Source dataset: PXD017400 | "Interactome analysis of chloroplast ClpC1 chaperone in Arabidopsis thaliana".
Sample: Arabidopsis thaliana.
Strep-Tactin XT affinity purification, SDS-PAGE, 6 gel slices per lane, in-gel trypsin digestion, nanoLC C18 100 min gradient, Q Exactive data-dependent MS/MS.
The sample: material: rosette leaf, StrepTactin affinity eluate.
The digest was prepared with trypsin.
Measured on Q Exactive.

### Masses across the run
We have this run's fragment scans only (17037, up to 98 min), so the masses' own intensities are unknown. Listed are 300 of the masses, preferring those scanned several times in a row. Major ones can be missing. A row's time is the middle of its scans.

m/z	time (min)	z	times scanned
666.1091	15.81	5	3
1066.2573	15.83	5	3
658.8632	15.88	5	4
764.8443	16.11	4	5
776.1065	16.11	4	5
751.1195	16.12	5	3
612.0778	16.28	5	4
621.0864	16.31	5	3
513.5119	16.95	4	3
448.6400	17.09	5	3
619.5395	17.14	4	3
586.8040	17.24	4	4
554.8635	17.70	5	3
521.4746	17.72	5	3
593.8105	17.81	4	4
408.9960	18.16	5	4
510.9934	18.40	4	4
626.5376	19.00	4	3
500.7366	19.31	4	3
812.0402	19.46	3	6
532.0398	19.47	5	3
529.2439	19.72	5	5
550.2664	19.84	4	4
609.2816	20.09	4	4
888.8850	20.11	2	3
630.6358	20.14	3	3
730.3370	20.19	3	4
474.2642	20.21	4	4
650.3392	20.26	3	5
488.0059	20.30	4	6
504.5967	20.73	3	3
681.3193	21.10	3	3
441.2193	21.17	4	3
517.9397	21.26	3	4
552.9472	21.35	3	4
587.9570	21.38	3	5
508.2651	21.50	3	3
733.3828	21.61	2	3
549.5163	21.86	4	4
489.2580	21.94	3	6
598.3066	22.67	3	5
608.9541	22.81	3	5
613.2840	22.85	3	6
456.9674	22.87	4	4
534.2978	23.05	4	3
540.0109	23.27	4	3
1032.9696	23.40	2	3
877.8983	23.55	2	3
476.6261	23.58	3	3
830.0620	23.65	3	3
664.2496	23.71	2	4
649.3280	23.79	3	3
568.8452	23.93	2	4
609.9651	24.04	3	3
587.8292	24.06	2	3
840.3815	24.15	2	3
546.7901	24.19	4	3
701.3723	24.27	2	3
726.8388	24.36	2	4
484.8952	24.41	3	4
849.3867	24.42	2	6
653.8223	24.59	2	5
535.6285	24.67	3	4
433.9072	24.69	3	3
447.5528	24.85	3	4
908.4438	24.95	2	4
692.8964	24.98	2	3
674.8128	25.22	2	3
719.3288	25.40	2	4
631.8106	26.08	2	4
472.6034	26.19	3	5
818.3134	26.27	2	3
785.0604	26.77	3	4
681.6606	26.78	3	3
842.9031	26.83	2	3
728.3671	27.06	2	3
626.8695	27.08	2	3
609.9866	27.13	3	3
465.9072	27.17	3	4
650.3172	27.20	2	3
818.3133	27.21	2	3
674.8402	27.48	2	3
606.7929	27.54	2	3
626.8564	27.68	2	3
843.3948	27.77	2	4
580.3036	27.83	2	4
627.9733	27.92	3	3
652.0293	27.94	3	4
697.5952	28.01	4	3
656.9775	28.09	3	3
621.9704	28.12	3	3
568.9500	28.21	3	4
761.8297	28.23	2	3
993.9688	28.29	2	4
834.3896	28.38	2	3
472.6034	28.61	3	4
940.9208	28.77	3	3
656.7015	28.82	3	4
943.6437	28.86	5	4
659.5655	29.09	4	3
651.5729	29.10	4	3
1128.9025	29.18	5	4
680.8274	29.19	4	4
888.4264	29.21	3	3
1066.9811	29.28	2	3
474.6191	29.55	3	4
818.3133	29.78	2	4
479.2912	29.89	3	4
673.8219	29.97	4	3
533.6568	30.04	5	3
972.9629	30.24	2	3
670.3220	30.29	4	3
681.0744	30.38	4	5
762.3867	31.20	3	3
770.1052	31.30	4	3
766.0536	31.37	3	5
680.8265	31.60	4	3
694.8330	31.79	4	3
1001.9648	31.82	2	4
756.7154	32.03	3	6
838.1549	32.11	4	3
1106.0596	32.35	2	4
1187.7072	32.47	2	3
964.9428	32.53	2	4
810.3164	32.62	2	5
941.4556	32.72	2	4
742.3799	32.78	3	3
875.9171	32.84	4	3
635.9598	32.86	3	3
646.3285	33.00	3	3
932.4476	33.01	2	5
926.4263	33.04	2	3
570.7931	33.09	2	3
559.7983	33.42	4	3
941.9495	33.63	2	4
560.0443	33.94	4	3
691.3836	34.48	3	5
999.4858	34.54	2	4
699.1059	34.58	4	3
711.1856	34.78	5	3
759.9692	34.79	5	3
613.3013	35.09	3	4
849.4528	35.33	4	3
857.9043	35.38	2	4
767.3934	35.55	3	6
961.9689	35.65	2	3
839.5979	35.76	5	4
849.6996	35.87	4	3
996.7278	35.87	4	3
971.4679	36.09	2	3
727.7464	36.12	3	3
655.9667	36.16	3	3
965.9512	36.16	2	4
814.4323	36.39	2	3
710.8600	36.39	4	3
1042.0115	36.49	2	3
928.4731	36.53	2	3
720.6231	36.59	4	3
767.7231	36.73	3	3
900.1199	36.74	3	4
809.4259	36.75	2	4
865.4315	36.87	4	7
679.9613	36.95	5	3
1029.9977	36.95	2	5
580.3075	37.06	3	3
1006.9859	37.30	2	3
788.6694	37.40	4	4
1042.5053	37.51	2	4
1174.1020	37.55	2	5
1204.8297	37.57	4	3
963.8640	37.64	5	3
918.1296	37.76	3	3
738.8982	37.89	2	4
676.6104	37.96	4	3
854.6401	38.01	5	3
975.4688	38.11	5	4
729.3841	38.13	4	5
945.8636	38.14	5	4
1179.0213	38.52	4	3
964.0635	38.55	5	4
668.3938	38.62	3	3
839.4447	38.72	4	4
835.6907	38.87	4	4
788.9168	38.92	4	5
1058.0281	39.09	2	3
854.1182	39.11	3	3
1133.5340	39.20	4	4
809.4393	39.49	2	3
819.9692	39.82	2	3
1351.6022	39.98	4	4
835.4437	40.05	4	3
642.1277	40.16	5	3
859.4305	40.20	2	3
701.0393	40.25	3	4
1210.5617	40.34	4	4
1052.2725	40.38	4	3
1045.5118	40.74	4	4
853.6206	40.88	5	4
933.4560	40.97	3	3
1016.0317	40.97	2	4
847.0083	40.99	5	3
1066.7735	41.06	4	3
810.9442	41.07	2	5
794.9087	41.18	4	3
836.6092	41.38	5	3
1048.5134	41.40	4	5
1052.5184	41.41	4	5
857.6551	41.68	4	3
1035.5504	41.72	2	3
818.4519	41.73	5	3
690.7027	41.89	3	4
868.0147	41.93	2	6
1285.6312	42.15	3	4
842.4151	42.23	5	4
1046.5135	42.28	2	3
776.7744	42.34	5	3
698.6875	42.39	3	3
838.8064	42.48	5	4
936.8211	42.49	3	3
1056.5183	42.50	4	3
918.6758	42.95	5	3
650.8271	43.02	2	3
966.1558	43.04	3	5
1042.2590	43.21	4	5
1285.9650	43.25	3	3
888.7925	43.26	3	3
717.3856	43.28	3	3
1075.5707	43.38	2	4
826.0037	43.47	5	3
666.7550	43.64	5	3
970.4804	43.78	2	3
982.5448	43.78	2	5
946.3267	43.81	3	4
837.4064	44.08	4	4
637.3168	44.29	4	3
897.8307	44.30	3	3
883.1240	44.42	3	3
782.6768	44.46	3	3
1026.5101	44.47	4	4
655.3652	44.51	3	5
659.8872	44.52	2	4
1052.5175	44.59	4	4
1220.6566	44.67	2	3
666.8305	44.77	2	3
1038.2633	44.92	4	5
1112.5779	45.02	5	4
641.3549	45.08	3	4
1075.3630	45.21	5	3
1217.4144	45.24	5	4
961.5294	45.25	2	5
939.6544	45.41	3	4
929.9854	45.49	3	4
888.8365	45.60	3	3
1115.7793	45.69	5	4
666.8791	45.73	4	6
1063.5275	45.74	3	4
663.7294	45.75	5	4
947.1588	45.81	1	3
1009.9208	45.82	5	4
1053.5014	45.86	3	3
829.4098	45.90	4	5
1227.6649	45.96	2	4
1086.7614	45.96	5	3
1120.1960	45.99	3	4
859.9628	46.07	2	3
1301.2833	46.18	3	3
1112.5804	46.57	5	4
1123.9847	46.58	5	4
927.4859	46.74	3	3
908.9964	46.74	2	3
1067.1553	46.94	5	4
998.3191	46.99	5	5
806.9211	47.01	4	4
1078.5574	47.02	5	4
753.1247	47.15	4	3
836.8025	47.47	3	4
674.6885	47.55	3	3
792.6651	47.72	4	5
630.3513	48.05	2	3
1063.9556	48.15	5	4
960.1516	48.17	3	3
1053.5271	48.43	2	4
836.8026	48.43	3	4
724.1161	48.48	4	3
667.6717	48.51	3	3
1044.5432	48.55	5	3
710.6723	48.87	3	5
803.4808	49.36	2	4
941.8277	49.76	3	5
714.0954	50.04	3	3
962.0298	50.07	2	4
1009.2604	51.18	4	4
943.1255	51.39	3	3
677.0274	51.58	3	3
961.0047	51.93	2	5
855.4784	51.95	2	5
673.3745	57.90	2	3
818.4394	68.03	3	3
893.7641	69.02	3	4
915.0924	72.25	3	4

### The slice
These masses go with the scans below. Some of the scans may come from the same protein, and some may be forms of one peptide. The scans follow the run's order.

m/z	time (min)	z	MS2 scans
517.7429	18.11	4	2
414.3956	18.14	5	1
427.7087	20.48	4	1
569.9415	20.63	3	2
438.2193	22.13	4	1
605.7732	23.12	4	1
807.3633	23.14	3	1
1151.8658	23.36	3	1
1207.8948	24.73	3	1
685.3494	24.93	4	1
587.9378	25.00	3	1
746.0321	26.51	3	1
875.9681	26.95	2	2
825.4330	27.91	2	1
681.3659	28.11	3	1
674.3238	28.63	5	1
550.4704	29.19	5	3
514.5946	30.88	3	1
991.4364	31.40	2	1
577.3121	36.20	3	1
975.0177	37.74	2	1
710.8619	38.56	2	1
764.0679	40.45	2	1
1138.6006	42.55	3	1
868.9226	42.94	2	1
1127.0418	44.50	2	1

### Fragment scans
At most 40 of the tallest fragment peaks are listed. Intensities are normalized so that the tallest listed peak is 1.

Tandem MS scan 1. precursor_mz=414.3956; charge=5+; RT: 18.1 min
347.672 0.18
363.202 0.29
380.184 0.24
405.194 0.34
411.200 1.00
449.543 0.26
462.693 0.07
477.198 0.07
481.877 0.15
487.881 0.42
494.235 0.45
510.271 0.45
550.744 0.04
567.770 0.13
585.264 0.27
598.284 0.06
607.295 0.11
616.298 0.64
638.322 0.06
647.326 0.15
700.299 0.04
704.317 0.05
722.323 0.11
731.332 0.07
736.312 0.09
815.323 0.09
Fragment matches: y3 +STR 363.202; y4 +F 510.271; y5 +H 647.326; y9++ 567.770; y10++ +P 616.298; y10+++ 411.200; y11+++ +D 449.543; y12++ +D 731.332; y12+++ 487.881; b4 494.235; y10-H2O++ 607.295; y12-H2O++ 722.323; int. PERSD 585.264
Candidate: IHENIDDPERSDHFSTR [0.99]
Protein: 12S seed storage protein CRD (CRD, Q9ZWA9)

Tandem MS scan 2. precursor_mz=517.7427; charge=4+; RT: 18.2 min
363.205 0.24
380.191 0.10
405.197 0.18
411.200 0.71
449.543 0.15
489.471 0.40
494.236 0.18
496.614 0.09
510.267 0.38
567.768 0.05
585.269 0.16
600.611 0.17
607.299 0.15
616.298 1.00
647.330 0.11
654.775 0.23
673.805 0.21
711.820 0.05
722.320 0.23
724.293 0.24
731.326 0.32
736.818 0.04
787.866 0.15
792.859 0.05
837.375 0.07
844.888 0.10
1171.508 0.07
Same neutral mass as scan 1, at another charge and at about the same time. Shared peaks include that scan's y3, y4, y5, y9++, y10++, y10+++, y11+++ and y12++.
Fragment matches: y3 +STR 363.205; y4 +F 510.267; y5 +H 647.330; y9++ 567.768; y10++ +P 616.298; y10+++ 411.200; y11++ +D 673.805; y11+++ 449.543; y12++ +D 731.326; y13++ +I 787.866; y14++ +N 844.888; y16++++ +HE 489.471; b3 +IHE 380.191; b4 +N 494.236; b7 +IDD 837.375; y10-H2O++ 607.299; y12-H2O++ 722.320; int. PERSD 585.269
Candidate: IHENIDDPERSDHFSTR [0.99]
Protein: 12S seed storage protein CRD (CRD, Q9ZWA9)

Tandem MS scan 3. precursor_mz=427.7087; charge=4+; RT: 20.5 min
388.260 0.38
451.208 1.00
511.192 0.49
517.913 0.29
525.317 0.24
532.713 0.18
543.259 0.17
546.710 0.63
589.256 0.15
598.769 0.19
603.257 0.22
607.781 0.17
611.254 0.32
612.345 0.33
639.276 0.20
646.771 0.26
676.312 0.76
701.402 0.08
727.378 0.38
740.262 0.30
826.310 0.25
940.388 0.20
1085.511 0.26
Fragment matches: y4 388.260; y5 +H 525.317; y6 +S 612.345; y7 +D 727.378; y10 +GDW 1085.511; y10++ 543.259; y11++ +E 607.781; y12++ +H 676.312; y12+++ 451.208; y14+++ +TV 517.913; y11-H2O++ 598.769
Candidate: GVTVHEGDWDSHGAIK [0.99]
Protein: F10B6.35 (Q9LQT7)

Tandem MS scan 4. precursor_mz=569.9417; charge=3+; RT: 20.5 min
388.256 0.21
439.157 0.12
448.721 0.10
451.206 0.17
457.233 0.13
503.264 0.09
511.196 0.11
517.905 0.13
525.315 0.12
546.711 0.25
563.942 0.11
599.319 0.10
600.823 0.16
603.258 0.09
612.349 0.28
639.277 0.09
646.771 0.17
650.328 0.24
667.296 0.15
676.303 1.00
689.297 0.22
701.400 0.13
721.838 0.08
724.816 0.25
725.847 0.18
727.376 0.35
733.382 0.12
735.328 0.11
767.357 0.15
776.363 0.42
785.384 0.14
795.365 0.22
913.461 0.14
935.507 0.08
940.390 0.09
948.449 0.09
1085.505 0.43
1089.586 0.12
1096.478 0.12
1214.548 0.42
Same neutral mass as scan 3, in a different charge state and at about the same time. The peaks in common include that scan's y4, y5, y6, y7, y10 and y12++.
Fragment matches: y4 388.256; y5 +H 525.315; y6 +S 612.349; y7 +D 727.376; y8 +W 913.461; y8++ 457.233; y10 +GD 1085.505; y11 +E 1214.548; y12++ +H 676.303; y13++ +V 725.847; y14++ +T 776.363; b8 795.365; b10 +WD 1096.478; b13++ +SHG 689.297; b14++ +A 724.816; y8-NH3++ 448.721; y12-H2O++ 667.296; y14-H2O++ 767.357; precursor-H2O+++ 563.942; int. HEGD 439.157
Candidate: GVTVHEGDWDSHGAIK [0.99]
Protein: F10B6.35 (Q9LQT7)

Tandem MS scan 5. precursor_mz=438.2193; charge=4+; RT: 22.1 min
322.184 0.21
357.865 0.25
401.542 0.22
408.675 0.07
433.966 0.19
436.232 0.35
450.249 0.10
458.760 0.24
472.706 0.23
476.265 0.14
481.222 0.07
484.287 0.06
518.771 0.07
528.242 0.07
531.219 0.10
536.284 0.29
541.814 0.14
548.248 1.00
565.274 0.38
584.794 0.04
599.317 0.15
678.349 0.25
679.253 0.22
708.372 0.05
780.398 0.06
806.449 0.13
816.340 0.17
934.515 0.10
Fragment matches: y2 +FR 322.184; y3 +N 436.232; y4 +E 565.274; y5 +L 678.349; y6 +K 806.449; y7 +Q 934.515; y8++ +H 536.284; y8+++ 357.865; y9+++ +M 401.542; b4 548.248; b6 +MH 816.340; b6++ 408.675; b7++ +Q 472.706; y7-H2O++ 458.760; b4-NH3 531.219; b8-NH3++ 528.242; precursor-NH3++++ 433.966
Candidate: RFEDMHQKLENFR [0.99]
Protein: 12S seed storage protein CRD (CRD, Q9ZWA9)

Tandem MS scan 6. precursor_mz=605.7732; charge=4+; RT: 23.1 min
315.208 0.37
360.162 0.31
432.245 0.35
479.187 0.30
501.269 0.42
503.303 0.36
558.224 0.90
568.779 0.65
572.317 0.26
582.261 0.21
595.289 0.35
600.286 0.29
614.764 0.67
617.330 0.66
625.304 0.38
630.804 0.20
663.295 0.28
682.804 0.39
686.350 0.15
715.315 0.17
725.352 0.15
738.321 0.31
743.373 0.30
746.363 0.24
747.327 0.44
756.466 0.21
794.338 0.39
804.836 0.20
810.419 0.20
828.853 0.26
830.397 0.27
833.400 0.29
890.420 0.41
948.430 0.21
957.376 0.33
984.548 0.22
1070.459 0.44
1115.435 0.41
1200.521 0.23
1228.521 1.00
Fragment matches: y4 432.245; y6 +NA 617.330; y7 +E 746.363; y8 +S 833.400; y9 +D 948.430; b10 1115.435; b10++ 558.224; b11 +L 1228.521; b11++ 614.764; b12++ +P 663.295; b14++ +FD 794.338; b15-H2O++ 828.853; a11 1200.521
Candidate: SASYEHTSHDLPFDSENAGVEK [0.90]
Protein: Regulator of Vps4 activity in the MVB pathway protein (ISTL1, F4HUX0)

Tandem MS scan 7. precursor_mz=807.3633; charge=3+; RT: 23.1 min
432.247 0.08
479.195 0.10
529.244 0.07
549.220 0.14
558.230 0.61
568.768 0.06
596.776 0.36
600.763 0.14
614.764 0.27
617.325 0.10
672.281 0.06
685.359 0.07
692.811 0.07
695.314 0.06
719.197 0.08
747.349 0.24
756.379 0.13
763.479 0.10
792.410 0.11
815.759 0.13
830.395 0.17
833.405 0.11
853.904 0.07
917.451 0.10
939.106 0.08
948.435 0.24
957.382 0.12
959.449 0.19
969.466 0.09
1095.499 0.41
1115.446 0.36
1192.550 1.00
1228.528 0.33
The same neutral mass as scan 6, at another charge and at about the same time. The peaks in common include scan 6's b10, b10++, b11, b11++, y4, y6, y8 and y9.
Fragment matches: y4 432.247; y6 +NA 617.325; y8 +SE 833.405; y9 +D 948.435; y10 +F 1095.499; y11 +P 1192.550; y11++ 596.776; b10 1115.446; b10++ 558.230; b11 +L 1228.528; b11++ 614.764; b10-H2O++ 549.220
Candidate: SASYEHTSHDLPFDSENAGVEK [0.90]
Protein: Regulator of Vps4 activity in the MVB pathway protein (ISTL1, F4HUX0)

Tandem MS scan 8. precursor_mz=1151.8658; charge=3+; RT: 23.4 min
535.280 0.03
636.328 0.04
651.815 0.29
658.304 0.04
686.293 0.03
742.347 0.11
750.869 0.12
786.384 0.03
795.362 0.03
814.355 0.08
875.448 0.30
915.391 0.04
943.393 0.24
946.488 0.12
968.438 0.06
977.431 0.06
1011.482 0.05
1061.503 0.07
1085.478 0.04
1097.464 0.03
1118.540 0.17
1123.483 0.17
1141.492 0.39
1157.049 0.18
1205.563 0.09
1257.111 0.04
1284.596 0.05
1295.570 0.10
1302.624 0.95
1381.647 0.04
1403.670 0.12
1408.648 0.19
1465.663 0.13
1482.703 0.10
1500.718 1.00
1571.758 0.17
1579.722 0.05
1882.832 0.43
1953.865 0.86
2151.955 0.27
Fragment matches: y5 535.280; y6 +T 636.328; y9 +PAA 875.448; y10 +A 946.488; y11 +D 1061.503; y12 +G 1118.540; y13 +S 1205.563; y14 +P 1302.624; y14++ 651.815; y15 +T 1403.670; y16 +P 1500.718; y16++ 750.869; y17 +A 1571.758; y17++ 786.384; y26++ 1157.049; b7 686.293; b8 +Q 814.355; b9 +E 943.393; b11 +PT 1141.492; b13 +PG 1295.570; b14 +L 1408.648; b15 +G 1465.663; b17 +GG 1579.722; b20 +STD 1882.832; b21 +A 1953.865; b21++ 977.431; b23 +PT 2151.955; y14-H2O 1284.596; y16-H2O 1482.703; y16-NH3++ 742.347; b11-H2O 1123.483; b21-H2O++ 968.438
Candidate: AYGAEGHQEPTPGLGGGSTDAPTPSGDAPAATTTDAK [0.99]
Protein: hypothetical protein (AT9943_LOCUS7455, A0A7G2E8B7)

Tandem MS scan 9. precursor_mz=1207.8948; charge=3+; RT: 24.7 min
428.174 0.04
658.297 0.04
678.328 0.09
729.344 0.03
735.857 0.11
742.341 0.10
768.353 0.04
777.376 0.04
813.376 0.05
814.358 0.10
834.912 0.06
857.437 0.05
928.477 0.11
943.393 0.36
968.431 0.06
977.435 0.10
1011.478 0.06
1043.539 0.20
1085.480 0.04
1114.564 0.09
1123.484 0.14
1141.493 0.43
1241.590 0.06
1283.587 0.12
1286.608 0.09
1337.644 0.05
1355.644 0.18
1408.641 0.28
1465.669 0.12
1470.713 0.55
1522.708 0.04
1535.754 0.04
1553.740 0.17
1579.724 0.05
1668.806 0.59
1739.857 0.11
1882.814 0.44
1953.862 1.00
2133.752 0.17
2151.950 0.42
Compared with scan 8, the neutral mass is about 168.09 Da heavier. Recurring here: scan 8's b11, b14, b15, b17, b20, b21, b21++ and b23. Moved by the same mass, divided by the ion's charge: scan 8's y9 to 1043.539 (y11 here), y10 to 1114.564 (y12 here), y12 to 1286.608 (y14 here), y14 to 1470.713 (y16 here), y14++ to 735.857 (y16++ here).
Fragment matches: y11 1043.539; y12 +A 1114.564; y14 +GD 1286.608; y16 +PS 1470.713; y16++ 735.857; y18 +PT 1668.806; y18++ 834.912; y19 +A 1739.857; b8 814.358; b9 +E 943.393; b11 +PT 1141.493; b14 +PGL 1408.641; b15 +G 1465.669; b16 +G 1522.708; b17 +G 1579.724; b20 +STD 1882.814; b21 +A 1953.862; b21++ 977.435; b23 +PT 2151.950; y9-H2O 857.437; y10-H2O 928.477; y15-H2O 1355.644; y15-H2O++ 678.328; y17-H2O 1553.740; y17-H2O++ 777.376; b11-H2O 1123.484; b21-H2O++ 968.431
Candidate: AYGAEGHQEPTPGLGGGSTDAPTPSGDAPAATTTDAKAP [0.90]
Protein: hypothetical protein (AT9943_LOCUS7455, A0A7G2E8B7)

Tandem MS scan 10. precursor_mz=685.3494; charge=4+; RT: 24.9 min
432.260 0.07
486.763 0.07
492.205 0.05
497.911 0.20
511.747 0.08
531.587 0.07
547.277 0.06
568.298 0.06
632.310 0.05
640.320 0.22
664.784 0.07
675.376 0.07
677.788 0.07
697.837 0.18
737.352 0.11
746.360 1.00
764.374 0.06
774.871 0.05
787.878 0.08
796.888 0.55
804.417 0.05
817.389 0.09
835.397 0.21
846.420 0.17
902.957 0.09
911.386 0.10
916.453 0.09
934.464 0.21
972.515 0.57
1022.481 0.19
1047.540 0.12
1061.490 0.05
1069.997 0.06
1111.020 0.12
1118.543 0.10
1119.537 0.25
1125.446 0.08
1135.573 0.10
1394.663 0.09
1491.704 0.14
Fragment matches: y3 +KER 432.260; y4 +D 547.277; y5 +K 675.376; y6 +E 804.417; y8 +PA 972.515; y8++ 486.763; y9 +Y 1135.573; y9++ 568.298; y11++ +GS 640.320; y12 +D 1394.663; y12++ 697.837; y13 +P 1491.704; y13++ 746.360; y13+++ 497.911; y14++ +T 796.888; y14+++ 531.587; y15++ +V 846.420; y16++ +L 902.957; b9 835.397; b10 +V 934.464; b11 +L 1047.540; y9-NH3 1118.543; y13-H2O++ 737.352; y14-H2O++ 787.878; b9-H2O 817.389; b10-H2O 916.453
Candidate: VAGQSYTGAVLVTPDGSYPAEKDKER [0.99]
Protein: At2g21860/F7D8.18 (At2g21860, Q9SJ13)

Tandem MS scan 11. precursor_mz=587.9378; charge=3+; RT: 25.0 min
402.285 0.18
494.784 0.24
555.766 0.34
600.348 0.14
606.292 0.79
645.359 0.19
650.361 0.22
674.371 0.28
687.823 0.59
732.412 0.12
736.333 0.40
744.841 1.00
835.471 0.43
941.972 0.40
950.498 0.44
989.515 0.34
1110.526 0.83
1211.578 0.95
Fragment matches: y7 835.471; y8 +D 950.498; y9 +C(+57.02) 1110.526; y9++ 555.766; y10 +T 1211.578; y10++ 606.292; y11++ +Y 687.823; y12++ +N 744.841; y12-NH3++ 736.333
Candidate: SWNYTC(+57.02)DGKQEVFK [0.99]
Protein: F10B6.35 (Q9LQT7)

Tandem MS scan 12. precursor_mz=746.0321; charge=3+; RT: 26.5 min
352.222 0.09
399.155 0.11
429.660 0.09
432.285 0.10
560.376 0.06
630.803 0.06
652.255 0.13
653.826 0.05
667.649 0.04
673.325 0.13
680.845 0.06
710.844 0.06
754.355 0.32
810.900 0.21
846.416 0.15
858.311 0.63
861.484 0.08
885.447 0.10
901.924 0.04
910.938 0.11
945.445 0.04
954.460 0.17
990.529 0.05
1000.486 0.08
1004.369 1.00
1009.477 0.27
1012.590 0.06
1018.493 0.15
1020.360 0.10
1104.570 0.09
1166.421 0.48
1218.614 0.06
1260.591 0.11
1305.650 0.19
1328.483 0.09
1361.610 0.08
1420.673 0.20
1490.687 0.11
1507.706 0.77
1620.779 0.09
Fragment matches: y4 432.285; y5 +K 560.376; y7 +DW 861.484; y8 +E 990.529; y9 +N 1104.570; y10 +N 1218.614; y11 +S 1305.650; y12 +D 1420.673; y12++ 710.844; y13 +S 1507.706; y13++ 754.355; y14 +I 1620.779; y14++ 810.900; y15++ +A 846.416; y16++ +E 910.938; y17++ +S 954.460; y18++ +Q 1018.493; y13-NH3 1490.687; y16-H2O++ 901.924; y17-H2O++ 945.445; y18-H2O++ 1009.477
Candidate: TVQSEAISDSNNEDWKATLK [0.99]
Protein: DEAD-box ATP-dependent RNA helicase 6 (RH6, Q94BV4)

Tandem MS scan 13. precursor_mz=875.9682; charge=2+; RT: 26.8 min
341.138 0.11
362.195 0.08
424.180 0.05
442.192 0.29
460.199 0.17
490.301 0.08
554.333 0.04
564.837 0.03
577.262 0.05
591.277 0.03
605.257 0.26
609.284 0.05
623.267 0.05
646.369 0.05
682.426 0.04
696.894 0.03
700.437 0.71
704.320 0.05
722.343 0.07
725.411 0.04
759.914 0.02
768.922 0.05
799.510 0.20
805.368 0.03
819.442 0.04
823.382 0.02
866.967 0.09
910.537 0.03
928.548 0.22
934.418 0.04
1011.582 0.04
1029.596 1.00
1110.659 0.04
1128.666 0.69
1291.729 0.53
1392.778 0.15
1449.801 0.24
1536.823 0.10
Fragment matches: y5 490.301; y7 +PL 700.437; y8 +V 799.510; y9 +E 928.548; y10 +T 1029.596; y11 +V 1128.666; y11++ 564.837; y12 +Y 1291.729; y12++ 646.369; y13 +T 1392.778; y13++ 696.894; y14 +G 1449.801; y14++ 725.411; y15 +S 1536.823; y15++ 768.922; y16++ +T 819.442; b5 460.199; b6 +Y 623.267; b7 +V 722.343; b8 +T 823.382; y7-H2O 682.426; y9-H2O 910.537; y10-H2O 1011.582; y11-H2O 1110.659; y15-H2O++ 759.914; b5-H2O 442.192; b6-H2O 605.257; b7-H2O 704.320; b8-H2O 805.368; b9-H2O 934.418; precursor-H2O++ 866.967; int. PLKGSA 554.333
Candidate: (+42.01)-ATSGTYVTEVPLKGSAK [0.99]
Protein: a variant or close relative of F10B6.35 (Q9LQT7)

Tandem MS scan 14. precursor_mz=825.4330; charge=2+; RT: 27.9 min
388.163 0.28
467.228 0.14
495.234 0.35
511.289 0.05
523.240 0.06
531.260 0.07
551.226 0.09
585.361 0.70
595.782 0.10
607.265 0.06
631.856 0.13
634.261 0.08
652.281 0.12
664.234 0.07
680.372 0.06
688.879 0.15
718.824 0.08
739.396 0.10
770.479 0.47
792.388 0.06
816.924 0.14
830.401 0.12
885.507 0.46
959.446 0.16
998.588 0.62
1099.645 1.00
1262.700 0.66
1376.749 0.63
Fragment matches: y5 585.361; y7 +GK 770.479; y8 +D 885.507; y9 +L 998.588; y10 +T 1099.645; y11 +Y 1262.700; y11++ 631.856; y12 +N 1376.749; y12++ 688.879; b3 +SWN 388.163; b4 +Y 551.226; b5 +T 652.281; y12-NH3++ 680.372; b5-H2O 634.261; precursor-NH3++ 816.924
Candidate: SWNYTLDGKPEVIK [0.99]
Protein: F10B6.35 (Q9LQT7)

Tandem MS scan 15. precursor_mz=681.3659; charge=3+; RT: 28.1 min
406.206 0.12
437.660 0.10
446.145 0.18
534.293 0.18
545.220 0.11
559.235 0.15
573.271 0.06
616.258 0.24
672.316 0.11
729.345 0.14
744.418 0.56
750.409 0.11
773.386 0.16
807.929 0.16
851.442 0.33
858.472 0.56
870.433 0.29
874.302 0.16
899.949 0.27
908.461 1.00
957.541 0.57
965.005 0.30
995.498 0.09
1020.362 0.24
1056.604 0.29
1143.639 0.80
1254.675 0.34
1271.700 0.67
Fragment matches: y5 534.293; y8 +NPI 858.472; y9 +V 957.541; y10 +V 1056.604; y11 +S 1143.639; y12 +Q 1271.700; y14++ +EV 750.409; y15++ +D 807.929; y16++ +S 851.442; y17++ +N 908.461; y18++ +I 965.005; b6 672.316; y12-NH3 1254.675; y17-NH3++ 899.949
Candidate: IINSDEVQSVVNPIKDGSK [0.99]
Protein: Large ribosomal subunit protein uL4y (RPL4D, P49691)

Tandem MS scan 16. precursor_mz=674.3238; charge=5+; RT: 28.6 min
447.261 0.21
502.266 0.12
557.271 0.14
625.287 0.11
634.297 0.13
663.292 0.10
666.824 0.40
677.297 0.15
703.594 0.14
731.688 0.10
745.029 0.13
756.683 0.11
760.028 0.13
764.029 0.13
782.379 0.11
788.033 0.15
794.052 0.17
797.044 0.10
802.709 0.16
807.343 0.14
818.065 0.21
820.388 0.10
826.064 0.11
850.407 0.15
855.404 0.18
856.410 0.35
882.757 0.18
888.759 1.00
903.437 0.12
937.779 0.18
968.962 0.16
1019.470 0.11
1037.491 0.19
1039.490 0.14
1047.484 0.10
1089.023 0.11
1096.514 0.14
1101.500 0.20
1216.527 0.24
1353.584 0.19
Fragment matches: y10 1101.500; y11 +D 1216.527; y12 +H 1353.584; y12++ 677.297; y16++ 855.404; y18++ +VQ 968.962; y19++ +H 1037.491; y21+++ +GH 756.683; y23+++ +AI 818.065; y24+++ +D 856.410; y25+++ +P 888.759; y26+++ +F 937.779; b5 557.271
Candidate: SQNNLFPDAIGHHVQGVTVHDGDWDSHGSIK [0.90]
Protein: F10B6.35 (Q9LQT7)

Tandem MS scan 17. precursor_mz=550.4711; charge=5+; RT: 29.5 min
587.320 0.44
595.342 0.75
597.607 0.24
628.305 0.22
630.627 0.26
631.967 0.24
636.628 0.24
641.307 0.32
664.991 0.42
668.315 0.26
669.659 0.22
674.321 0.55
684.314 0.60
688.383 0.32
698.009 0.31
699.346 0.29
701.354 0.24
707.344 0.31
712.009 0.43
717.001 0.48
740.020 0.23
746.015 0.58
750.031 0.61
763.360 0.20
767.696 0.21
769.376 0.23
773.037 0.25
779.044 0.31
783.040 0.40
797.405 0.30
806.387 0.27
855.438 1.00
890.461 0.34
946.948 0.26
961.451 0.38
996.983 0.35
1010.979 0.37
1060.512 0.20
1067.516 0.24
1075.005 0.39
Fragment matches: none
Candidate: no reliable match

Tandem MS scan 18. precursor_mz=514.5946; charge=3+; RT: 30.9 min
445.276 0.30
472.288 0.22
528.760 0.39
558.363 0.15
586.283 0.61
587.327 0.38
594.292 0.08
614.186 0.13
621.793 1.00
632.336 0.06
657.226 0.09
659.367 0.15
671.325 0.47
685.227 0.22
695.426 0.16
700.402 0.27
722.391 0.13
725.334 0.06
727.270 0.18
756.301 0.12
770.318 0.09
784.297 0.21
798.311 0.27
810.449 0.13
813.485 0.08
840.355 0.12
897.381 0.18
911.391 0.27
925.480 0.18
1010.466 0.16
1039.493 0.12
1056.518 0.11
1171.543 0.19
Fragment matches: y4 445.276; y5 +I 558.363; y6 +H 695.426; y7 +D 810.449; y8 +D 925.480; y9 +M 1056.518; y9++ 528.760; y10 +D 1171.543; y10++ 586.283; y11++ +A 621.793; y12++ +V 671.325; y9-NH3 1039.493
Candidate: SLVADMDDHILKGQ [0.99]
Protein: F10B6.35 (Q9LQT7)

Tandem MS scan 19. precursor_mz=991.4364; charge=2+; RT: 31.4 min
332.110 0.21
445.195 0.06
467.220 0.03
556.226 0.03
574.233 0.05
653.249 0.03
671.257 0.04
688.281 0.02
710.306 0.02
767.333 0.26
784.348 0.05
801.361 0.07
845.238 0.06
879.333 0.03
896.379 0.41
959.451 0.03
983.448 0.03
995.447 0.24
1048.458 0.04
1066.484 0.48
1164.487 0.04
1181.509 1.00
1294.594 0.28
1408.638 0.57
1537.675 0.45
Fragment matches: y3 +YER 467.220; y5 +NE 710.306; y6 +G 767.333; y7 +E 896.379; y8 +V 995.447; y9 +A 1066.484; y10 +D 1181.509; y11 +L 1294.594; y12 +N 1408.638; y13 +E 1537.675; b3 +SDE 332.110; b4 +L 445.195; b5 +E 574.233; b6 +N 688.281; b7 +L 801.361; y9-H2O 1048.458; y10-NH3 1164.487; b5-H2O 556.226; b6-NH3 671.257; b7-NH3 784.348
Candidate: SDELENLDAVEGNEYER [0.99]
Protein: AIG2-like protein A (AIG2LA, Q9FIX2)

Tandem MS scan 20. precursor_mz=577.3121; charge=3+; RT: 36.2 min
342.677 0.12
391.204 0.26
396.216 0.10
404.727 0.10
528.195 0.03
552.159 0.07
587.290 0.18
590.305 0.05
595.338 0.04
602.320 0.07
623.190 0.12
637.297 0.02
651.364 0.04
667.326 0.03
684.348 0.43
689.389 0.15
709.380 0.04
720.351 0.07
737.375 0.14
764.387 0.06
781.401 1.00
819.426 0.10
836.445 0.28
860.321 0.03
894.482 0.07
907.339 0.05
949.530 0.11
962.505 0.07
Fragment matches: y4 587.290; y5 +P 684.348; y5++ 342.677; y6 +P 781.401; y6++ 391.204; y7 +I 894.482; b6 590.305; b7 +F 737.375; b8 +V 836.445; b9 +I 949.530; y5-NH3 667.326; b7-NH3 720.351; a7 709.380
Candidate: ANGPLHFVIPPPREW [0.90]
Protein: 12S seed storage protein CRD (CRD, Q9ZWA9)

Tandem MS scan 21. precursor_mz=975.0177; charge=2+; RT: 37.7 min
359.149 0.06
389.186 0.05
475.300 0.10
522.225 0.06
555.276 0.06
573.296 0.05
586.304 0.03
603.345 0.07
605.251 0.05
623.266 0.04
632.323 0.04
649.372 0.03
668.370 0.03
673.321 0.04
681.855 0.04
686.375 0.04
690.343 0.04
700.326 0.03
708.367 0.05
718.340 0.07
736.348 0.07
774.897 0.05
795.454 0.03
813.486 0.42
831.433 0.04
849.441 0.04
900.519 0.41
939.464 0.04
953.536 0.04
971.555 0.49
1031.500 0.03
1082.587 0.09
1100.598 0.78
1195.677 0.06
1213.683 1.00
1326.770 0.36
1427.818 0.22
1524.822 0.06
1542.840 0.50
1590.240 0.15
Fragment matches: y6 603.345; y8 +PL 813.486; y9 +S 900.519; y10 +A 971.555; y11 +E 1100.598; y12 +L 1213.683; y13 +L 1326.770; y14 +T 1427.818; y15 +D 1542.840; b5 522.225; b6 +T 623.266; b7 +L 736.348; b8 +L 849.441; y10-H2O 953.536; y11-H2O 1082.587; y12-H2O 1195.677; y15-H2O 1524.822; b4-H2O 389.186; b7-H2O 718.340; b8-H2O 831.433; b10-H2O 1031.500
Candidate: YSGVDTLLEASPLQGATVK [0.99]
Protein: Pollen Ole e 1 allergen and extensin family protein (At2g34700, A0A178W0Z3)

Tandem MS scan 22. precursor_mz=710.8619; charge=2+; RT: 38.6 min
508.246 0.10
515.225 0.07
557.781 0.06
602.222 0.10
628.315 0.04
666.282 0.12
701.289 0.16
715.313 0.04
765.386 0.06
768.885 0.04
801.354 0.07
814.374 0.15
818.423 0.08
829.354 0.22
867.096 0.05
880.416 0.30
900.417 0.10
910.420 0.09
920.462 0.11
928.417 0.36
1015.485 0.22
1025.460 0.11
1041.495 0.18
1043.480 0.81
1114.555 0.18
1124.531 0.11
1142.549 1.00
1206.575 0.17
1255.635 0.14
Fragment matches: y10 1206.575; b7 765.386; b8 +D 880.416; b9 +Y 1043.480; b10 +V 1142.549; b11 +L 1255.635; b11++ 628.315; b9-H2O 1025.460; b10-H2O 1124.531; a9 1015.485; a10 1114.555; int. HDYV 515.225
Candidate: TINIGEHDYVLF [0.99]
Protein: Pollen Ole e 1 allergen and extensin family protein (At2g34700, A0A178W0Z3)

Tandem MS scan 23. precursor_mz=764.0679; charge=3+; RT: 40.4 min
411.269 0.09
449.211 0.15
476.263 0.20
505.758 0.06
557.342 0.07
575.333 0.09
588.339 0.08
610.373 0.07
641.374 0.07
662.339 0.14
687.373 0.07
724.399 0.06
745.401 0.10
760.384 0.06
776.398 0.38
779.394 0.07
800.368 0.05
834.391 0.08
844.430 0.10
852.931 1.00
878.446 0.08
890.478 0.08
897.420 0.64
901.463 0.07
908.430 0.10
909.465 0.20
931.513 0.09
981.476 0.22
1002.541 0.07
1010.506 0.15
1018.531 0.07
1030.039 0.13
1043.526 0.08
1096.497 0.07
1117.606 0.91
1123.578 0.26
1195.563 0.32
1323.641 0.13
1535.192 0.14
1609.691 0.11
Fragment matches: y4 476.263; y6 +AD 662.339; y8 +GD 834.391; y9 +F 981.476; y10 +D 1096.497; y11 +V 1195.563; y12 +K 1323.641; y16++ 852.931; y17++ +L 909.465; y16-NH3++ 844.430; b12-H2O++ 588.339
Candidate: GFGPLLPGNLKVDFGDADSLEK selected as M+1 [0.90]
Protein: Ornithine aminotransferase, mitochondrial (DELTA-OAT, Q9FNK4)

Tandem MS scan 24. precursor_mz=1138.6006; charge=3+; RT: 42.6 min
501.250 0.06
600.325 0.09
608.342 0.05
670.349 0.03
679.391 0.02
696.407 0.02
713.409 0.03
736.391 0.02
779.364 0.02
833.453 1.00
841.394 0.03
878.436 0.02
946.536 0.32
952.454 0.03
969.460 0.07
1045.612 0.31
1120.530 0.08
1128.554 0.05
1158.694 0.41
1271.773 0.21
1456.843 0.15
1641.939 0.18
Fragment matches: y6 608.342; y7 +Q 736.391; y8 +P 833.453; y9 +I 946.536; y10 +V 1045.612; y11 +I 1158.694; y12 +I 1271.773; y14 +GQ 1456.843; y16 +GQ 1641.939; b6 670.349; b8 +NG 841.394; b9 +Q 969.460; b9-NH3 952.454; int. PQGFA 501.250
Candidate: IQVVDDNGQSVFNEQVGQGQIIVIPQGFAVSK [0.90]
Protein: 12S seed storage protein CRD (CRD, Q9ZWA9)

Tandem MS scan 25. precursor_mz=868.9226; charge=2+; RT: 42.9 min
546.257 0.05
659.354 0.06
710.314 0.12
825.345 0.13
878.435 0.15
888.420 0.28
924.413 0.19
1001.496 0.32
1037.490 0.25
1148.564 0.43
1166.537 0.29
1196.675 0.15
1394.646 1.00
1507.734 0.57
Fragment matches: b7 710.314; b8 +D 825.345; b9 +V 924.413; b10 +L 1037.490; b11 +E 1166.537; b13 +LD 1394.646; b14 +L 1507.734
Candidate: DGSEALHDVLELDLPN [0.90]
Protein: Ornithine aminotransferase, mitochondrial (DELTA-OAT, Q9FNK4)

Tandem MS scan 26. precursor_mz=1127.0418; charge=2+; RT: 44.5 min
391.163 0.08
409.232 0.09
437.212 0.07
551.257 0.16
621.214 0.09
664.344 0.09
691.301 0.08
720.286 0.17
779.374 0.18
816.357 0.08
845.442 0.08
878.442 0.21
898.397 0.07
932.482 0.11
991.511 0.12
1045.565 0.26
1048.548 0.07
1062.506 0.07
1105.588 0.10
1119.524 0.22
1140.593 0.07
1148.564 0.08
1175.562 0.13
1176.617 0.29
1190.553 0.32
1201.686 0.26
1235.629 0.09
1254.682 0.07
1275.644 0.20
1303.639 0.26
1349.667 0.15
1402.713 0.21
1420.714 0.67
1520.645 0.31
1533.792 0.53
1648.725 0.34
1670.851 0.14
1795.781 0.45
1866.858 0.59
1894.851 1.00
Fragment matches: y9 1105.588; y11 +ED 1349.667; y12 +A 1420.714; y13 +I 1533.792; b4 391.163; b6 +DD 621.214; b7 +V 720.286; b14 1520.645; b15 +Q 1648.725; b16 +F 1795.781; b16++ 898.397; b17 +V 1894.851; y8-NH3 932.482; y12-H2O 1402.713; b15-NH3++ 816.357; a17 1866.858
Candidate: DAGFDDVIAEDRTDQFVQVL [0.99]
Protein: Phosphoethanolamine N-methyltransferase 2 (NMT2, Q944H0)

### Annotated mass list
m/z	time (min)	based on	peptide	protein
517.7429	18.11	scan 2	IHENIDDPERSDHFSTR	CRD
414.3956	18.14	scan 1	IHENIDDPERSDHFSTR	CRD
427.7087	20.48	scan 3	GVTVHEGDWDSHGAIK	F10B6.35 (Q9LQT7)
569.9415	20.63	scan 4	GVTVHEGDWDSHGAIK	F10B6.35 (Q9LQT7)
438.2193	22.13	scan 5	RFEDMHQKLENFR	CRD
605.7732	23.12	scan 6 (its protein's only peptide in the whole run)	SASYEHTSHDLPFDSENAGVEK	ISTL1 (rests on one peptide)
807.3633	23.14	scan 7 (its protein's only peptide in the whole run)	SASYEHTSHDLPFDSENAGVEK	ISTL1 (rests on one peptide)
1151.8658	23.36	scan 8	AYGAEGHQEPTPGLGGGSTDAPTPSGDAPAATTTDAK	hypothetical protein (A0A7G2E8B7)
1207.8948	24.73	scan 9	AYGAEGHQEPTPGLGGGSTDAPTPSGDAPAATTTDAKAP	hypothetical protein (A0A7G2E8B7)
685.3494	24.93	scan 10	VAGQSYTGAVLVTPDGSYPAEKDKER	At2g21860/F7D8.18 (Q9SJ13)
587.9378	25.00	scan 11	SWNYTC(+57.02)DGKQEVFK	F10B6.35 (Q9LQT7)
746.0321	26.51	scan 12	TVQSEAISDSNNEDWKATLK	RH6
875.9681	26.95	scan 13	(+42.01)-ATSGTYVTEVPLKGSAK	a variant or close relative of F10B6.35 (Q9LQT7)
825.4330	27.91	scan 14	SWNYTLDGKPEVIK	F10B6.35 (Q9LQT7)
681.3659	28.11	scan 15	IINSDEVQSVVNPIKDGSK	RPL4D
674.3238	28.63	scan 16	SQNNLFPDAIGHHVQGVTVHDGDWDSHGSIK	F10B6.35 (Q9LQT7)
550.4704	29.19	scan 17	unknown	-
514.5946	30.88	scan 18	SLVADMDDHILKGQ	F10B6.35 (Q9LQT7)
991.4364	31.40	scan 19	SDELENLDAVEGNEYER	AIG2LA
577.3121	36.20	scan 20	ANGPLHFVIPPPREW	CRD
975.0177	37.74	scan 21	YSGVDTLLEASPLQGATVK	Pollen Ole e 1 allergen and extensin family protein (A0A178W0Z3)
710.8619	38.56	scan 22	TINIGEHDYVLF	Pollen Ole e 1 allergen and extensin family protein (A0A178W0Z3)
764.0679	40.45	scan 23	GFGPLLPGNLKVDFGDADSLEK selected as M+1	DELTA-OAT
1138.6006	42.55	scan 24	IQVVDDNGQSVFNEQVGQGQIIVIPQGFAVSK	CRD
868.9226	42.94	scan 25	DGSEALHDVLELDLPN	DELTA-OAT
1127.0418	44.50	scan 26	DAGFDDVIAEDRTDQFVQVL	NMT2

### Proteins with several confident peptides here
- Scans 1, 2, 5, 20 and 24: 4 peptides of 12S seed storage protein CRD (CRD, Q9ZWA9). These scans cover residues 134-146, 249-263, 281-297 and 351-382 of its 451 residues.
- Scans 3, 4, 11, 13, 14, 16 and 18: 6 peptides of F10B6.35 (Q9LQT7) or of its close relatives.
- Scans 8 and 9: 2 peptides of hypothetical protein (AT9943_LOCUS7455, A0A7G2E8B7). These scans cover residues 133-171 of its 171 residues.
- Scans 21 and 22: 2 peptides of Pollen Ole e 1 allergen and extensin family protein (At2g34700, A0A178W0Z3). These scans cover residues 59-77 and 151-162 of its 175 residues.
- Scans 23 and 25: 2 peptides of Ornithine aminotransferase, mitochondrial (DELTA-OAT, Q9FNK4). These scans cover residues 196-217 and 434-449 of its 475 residues.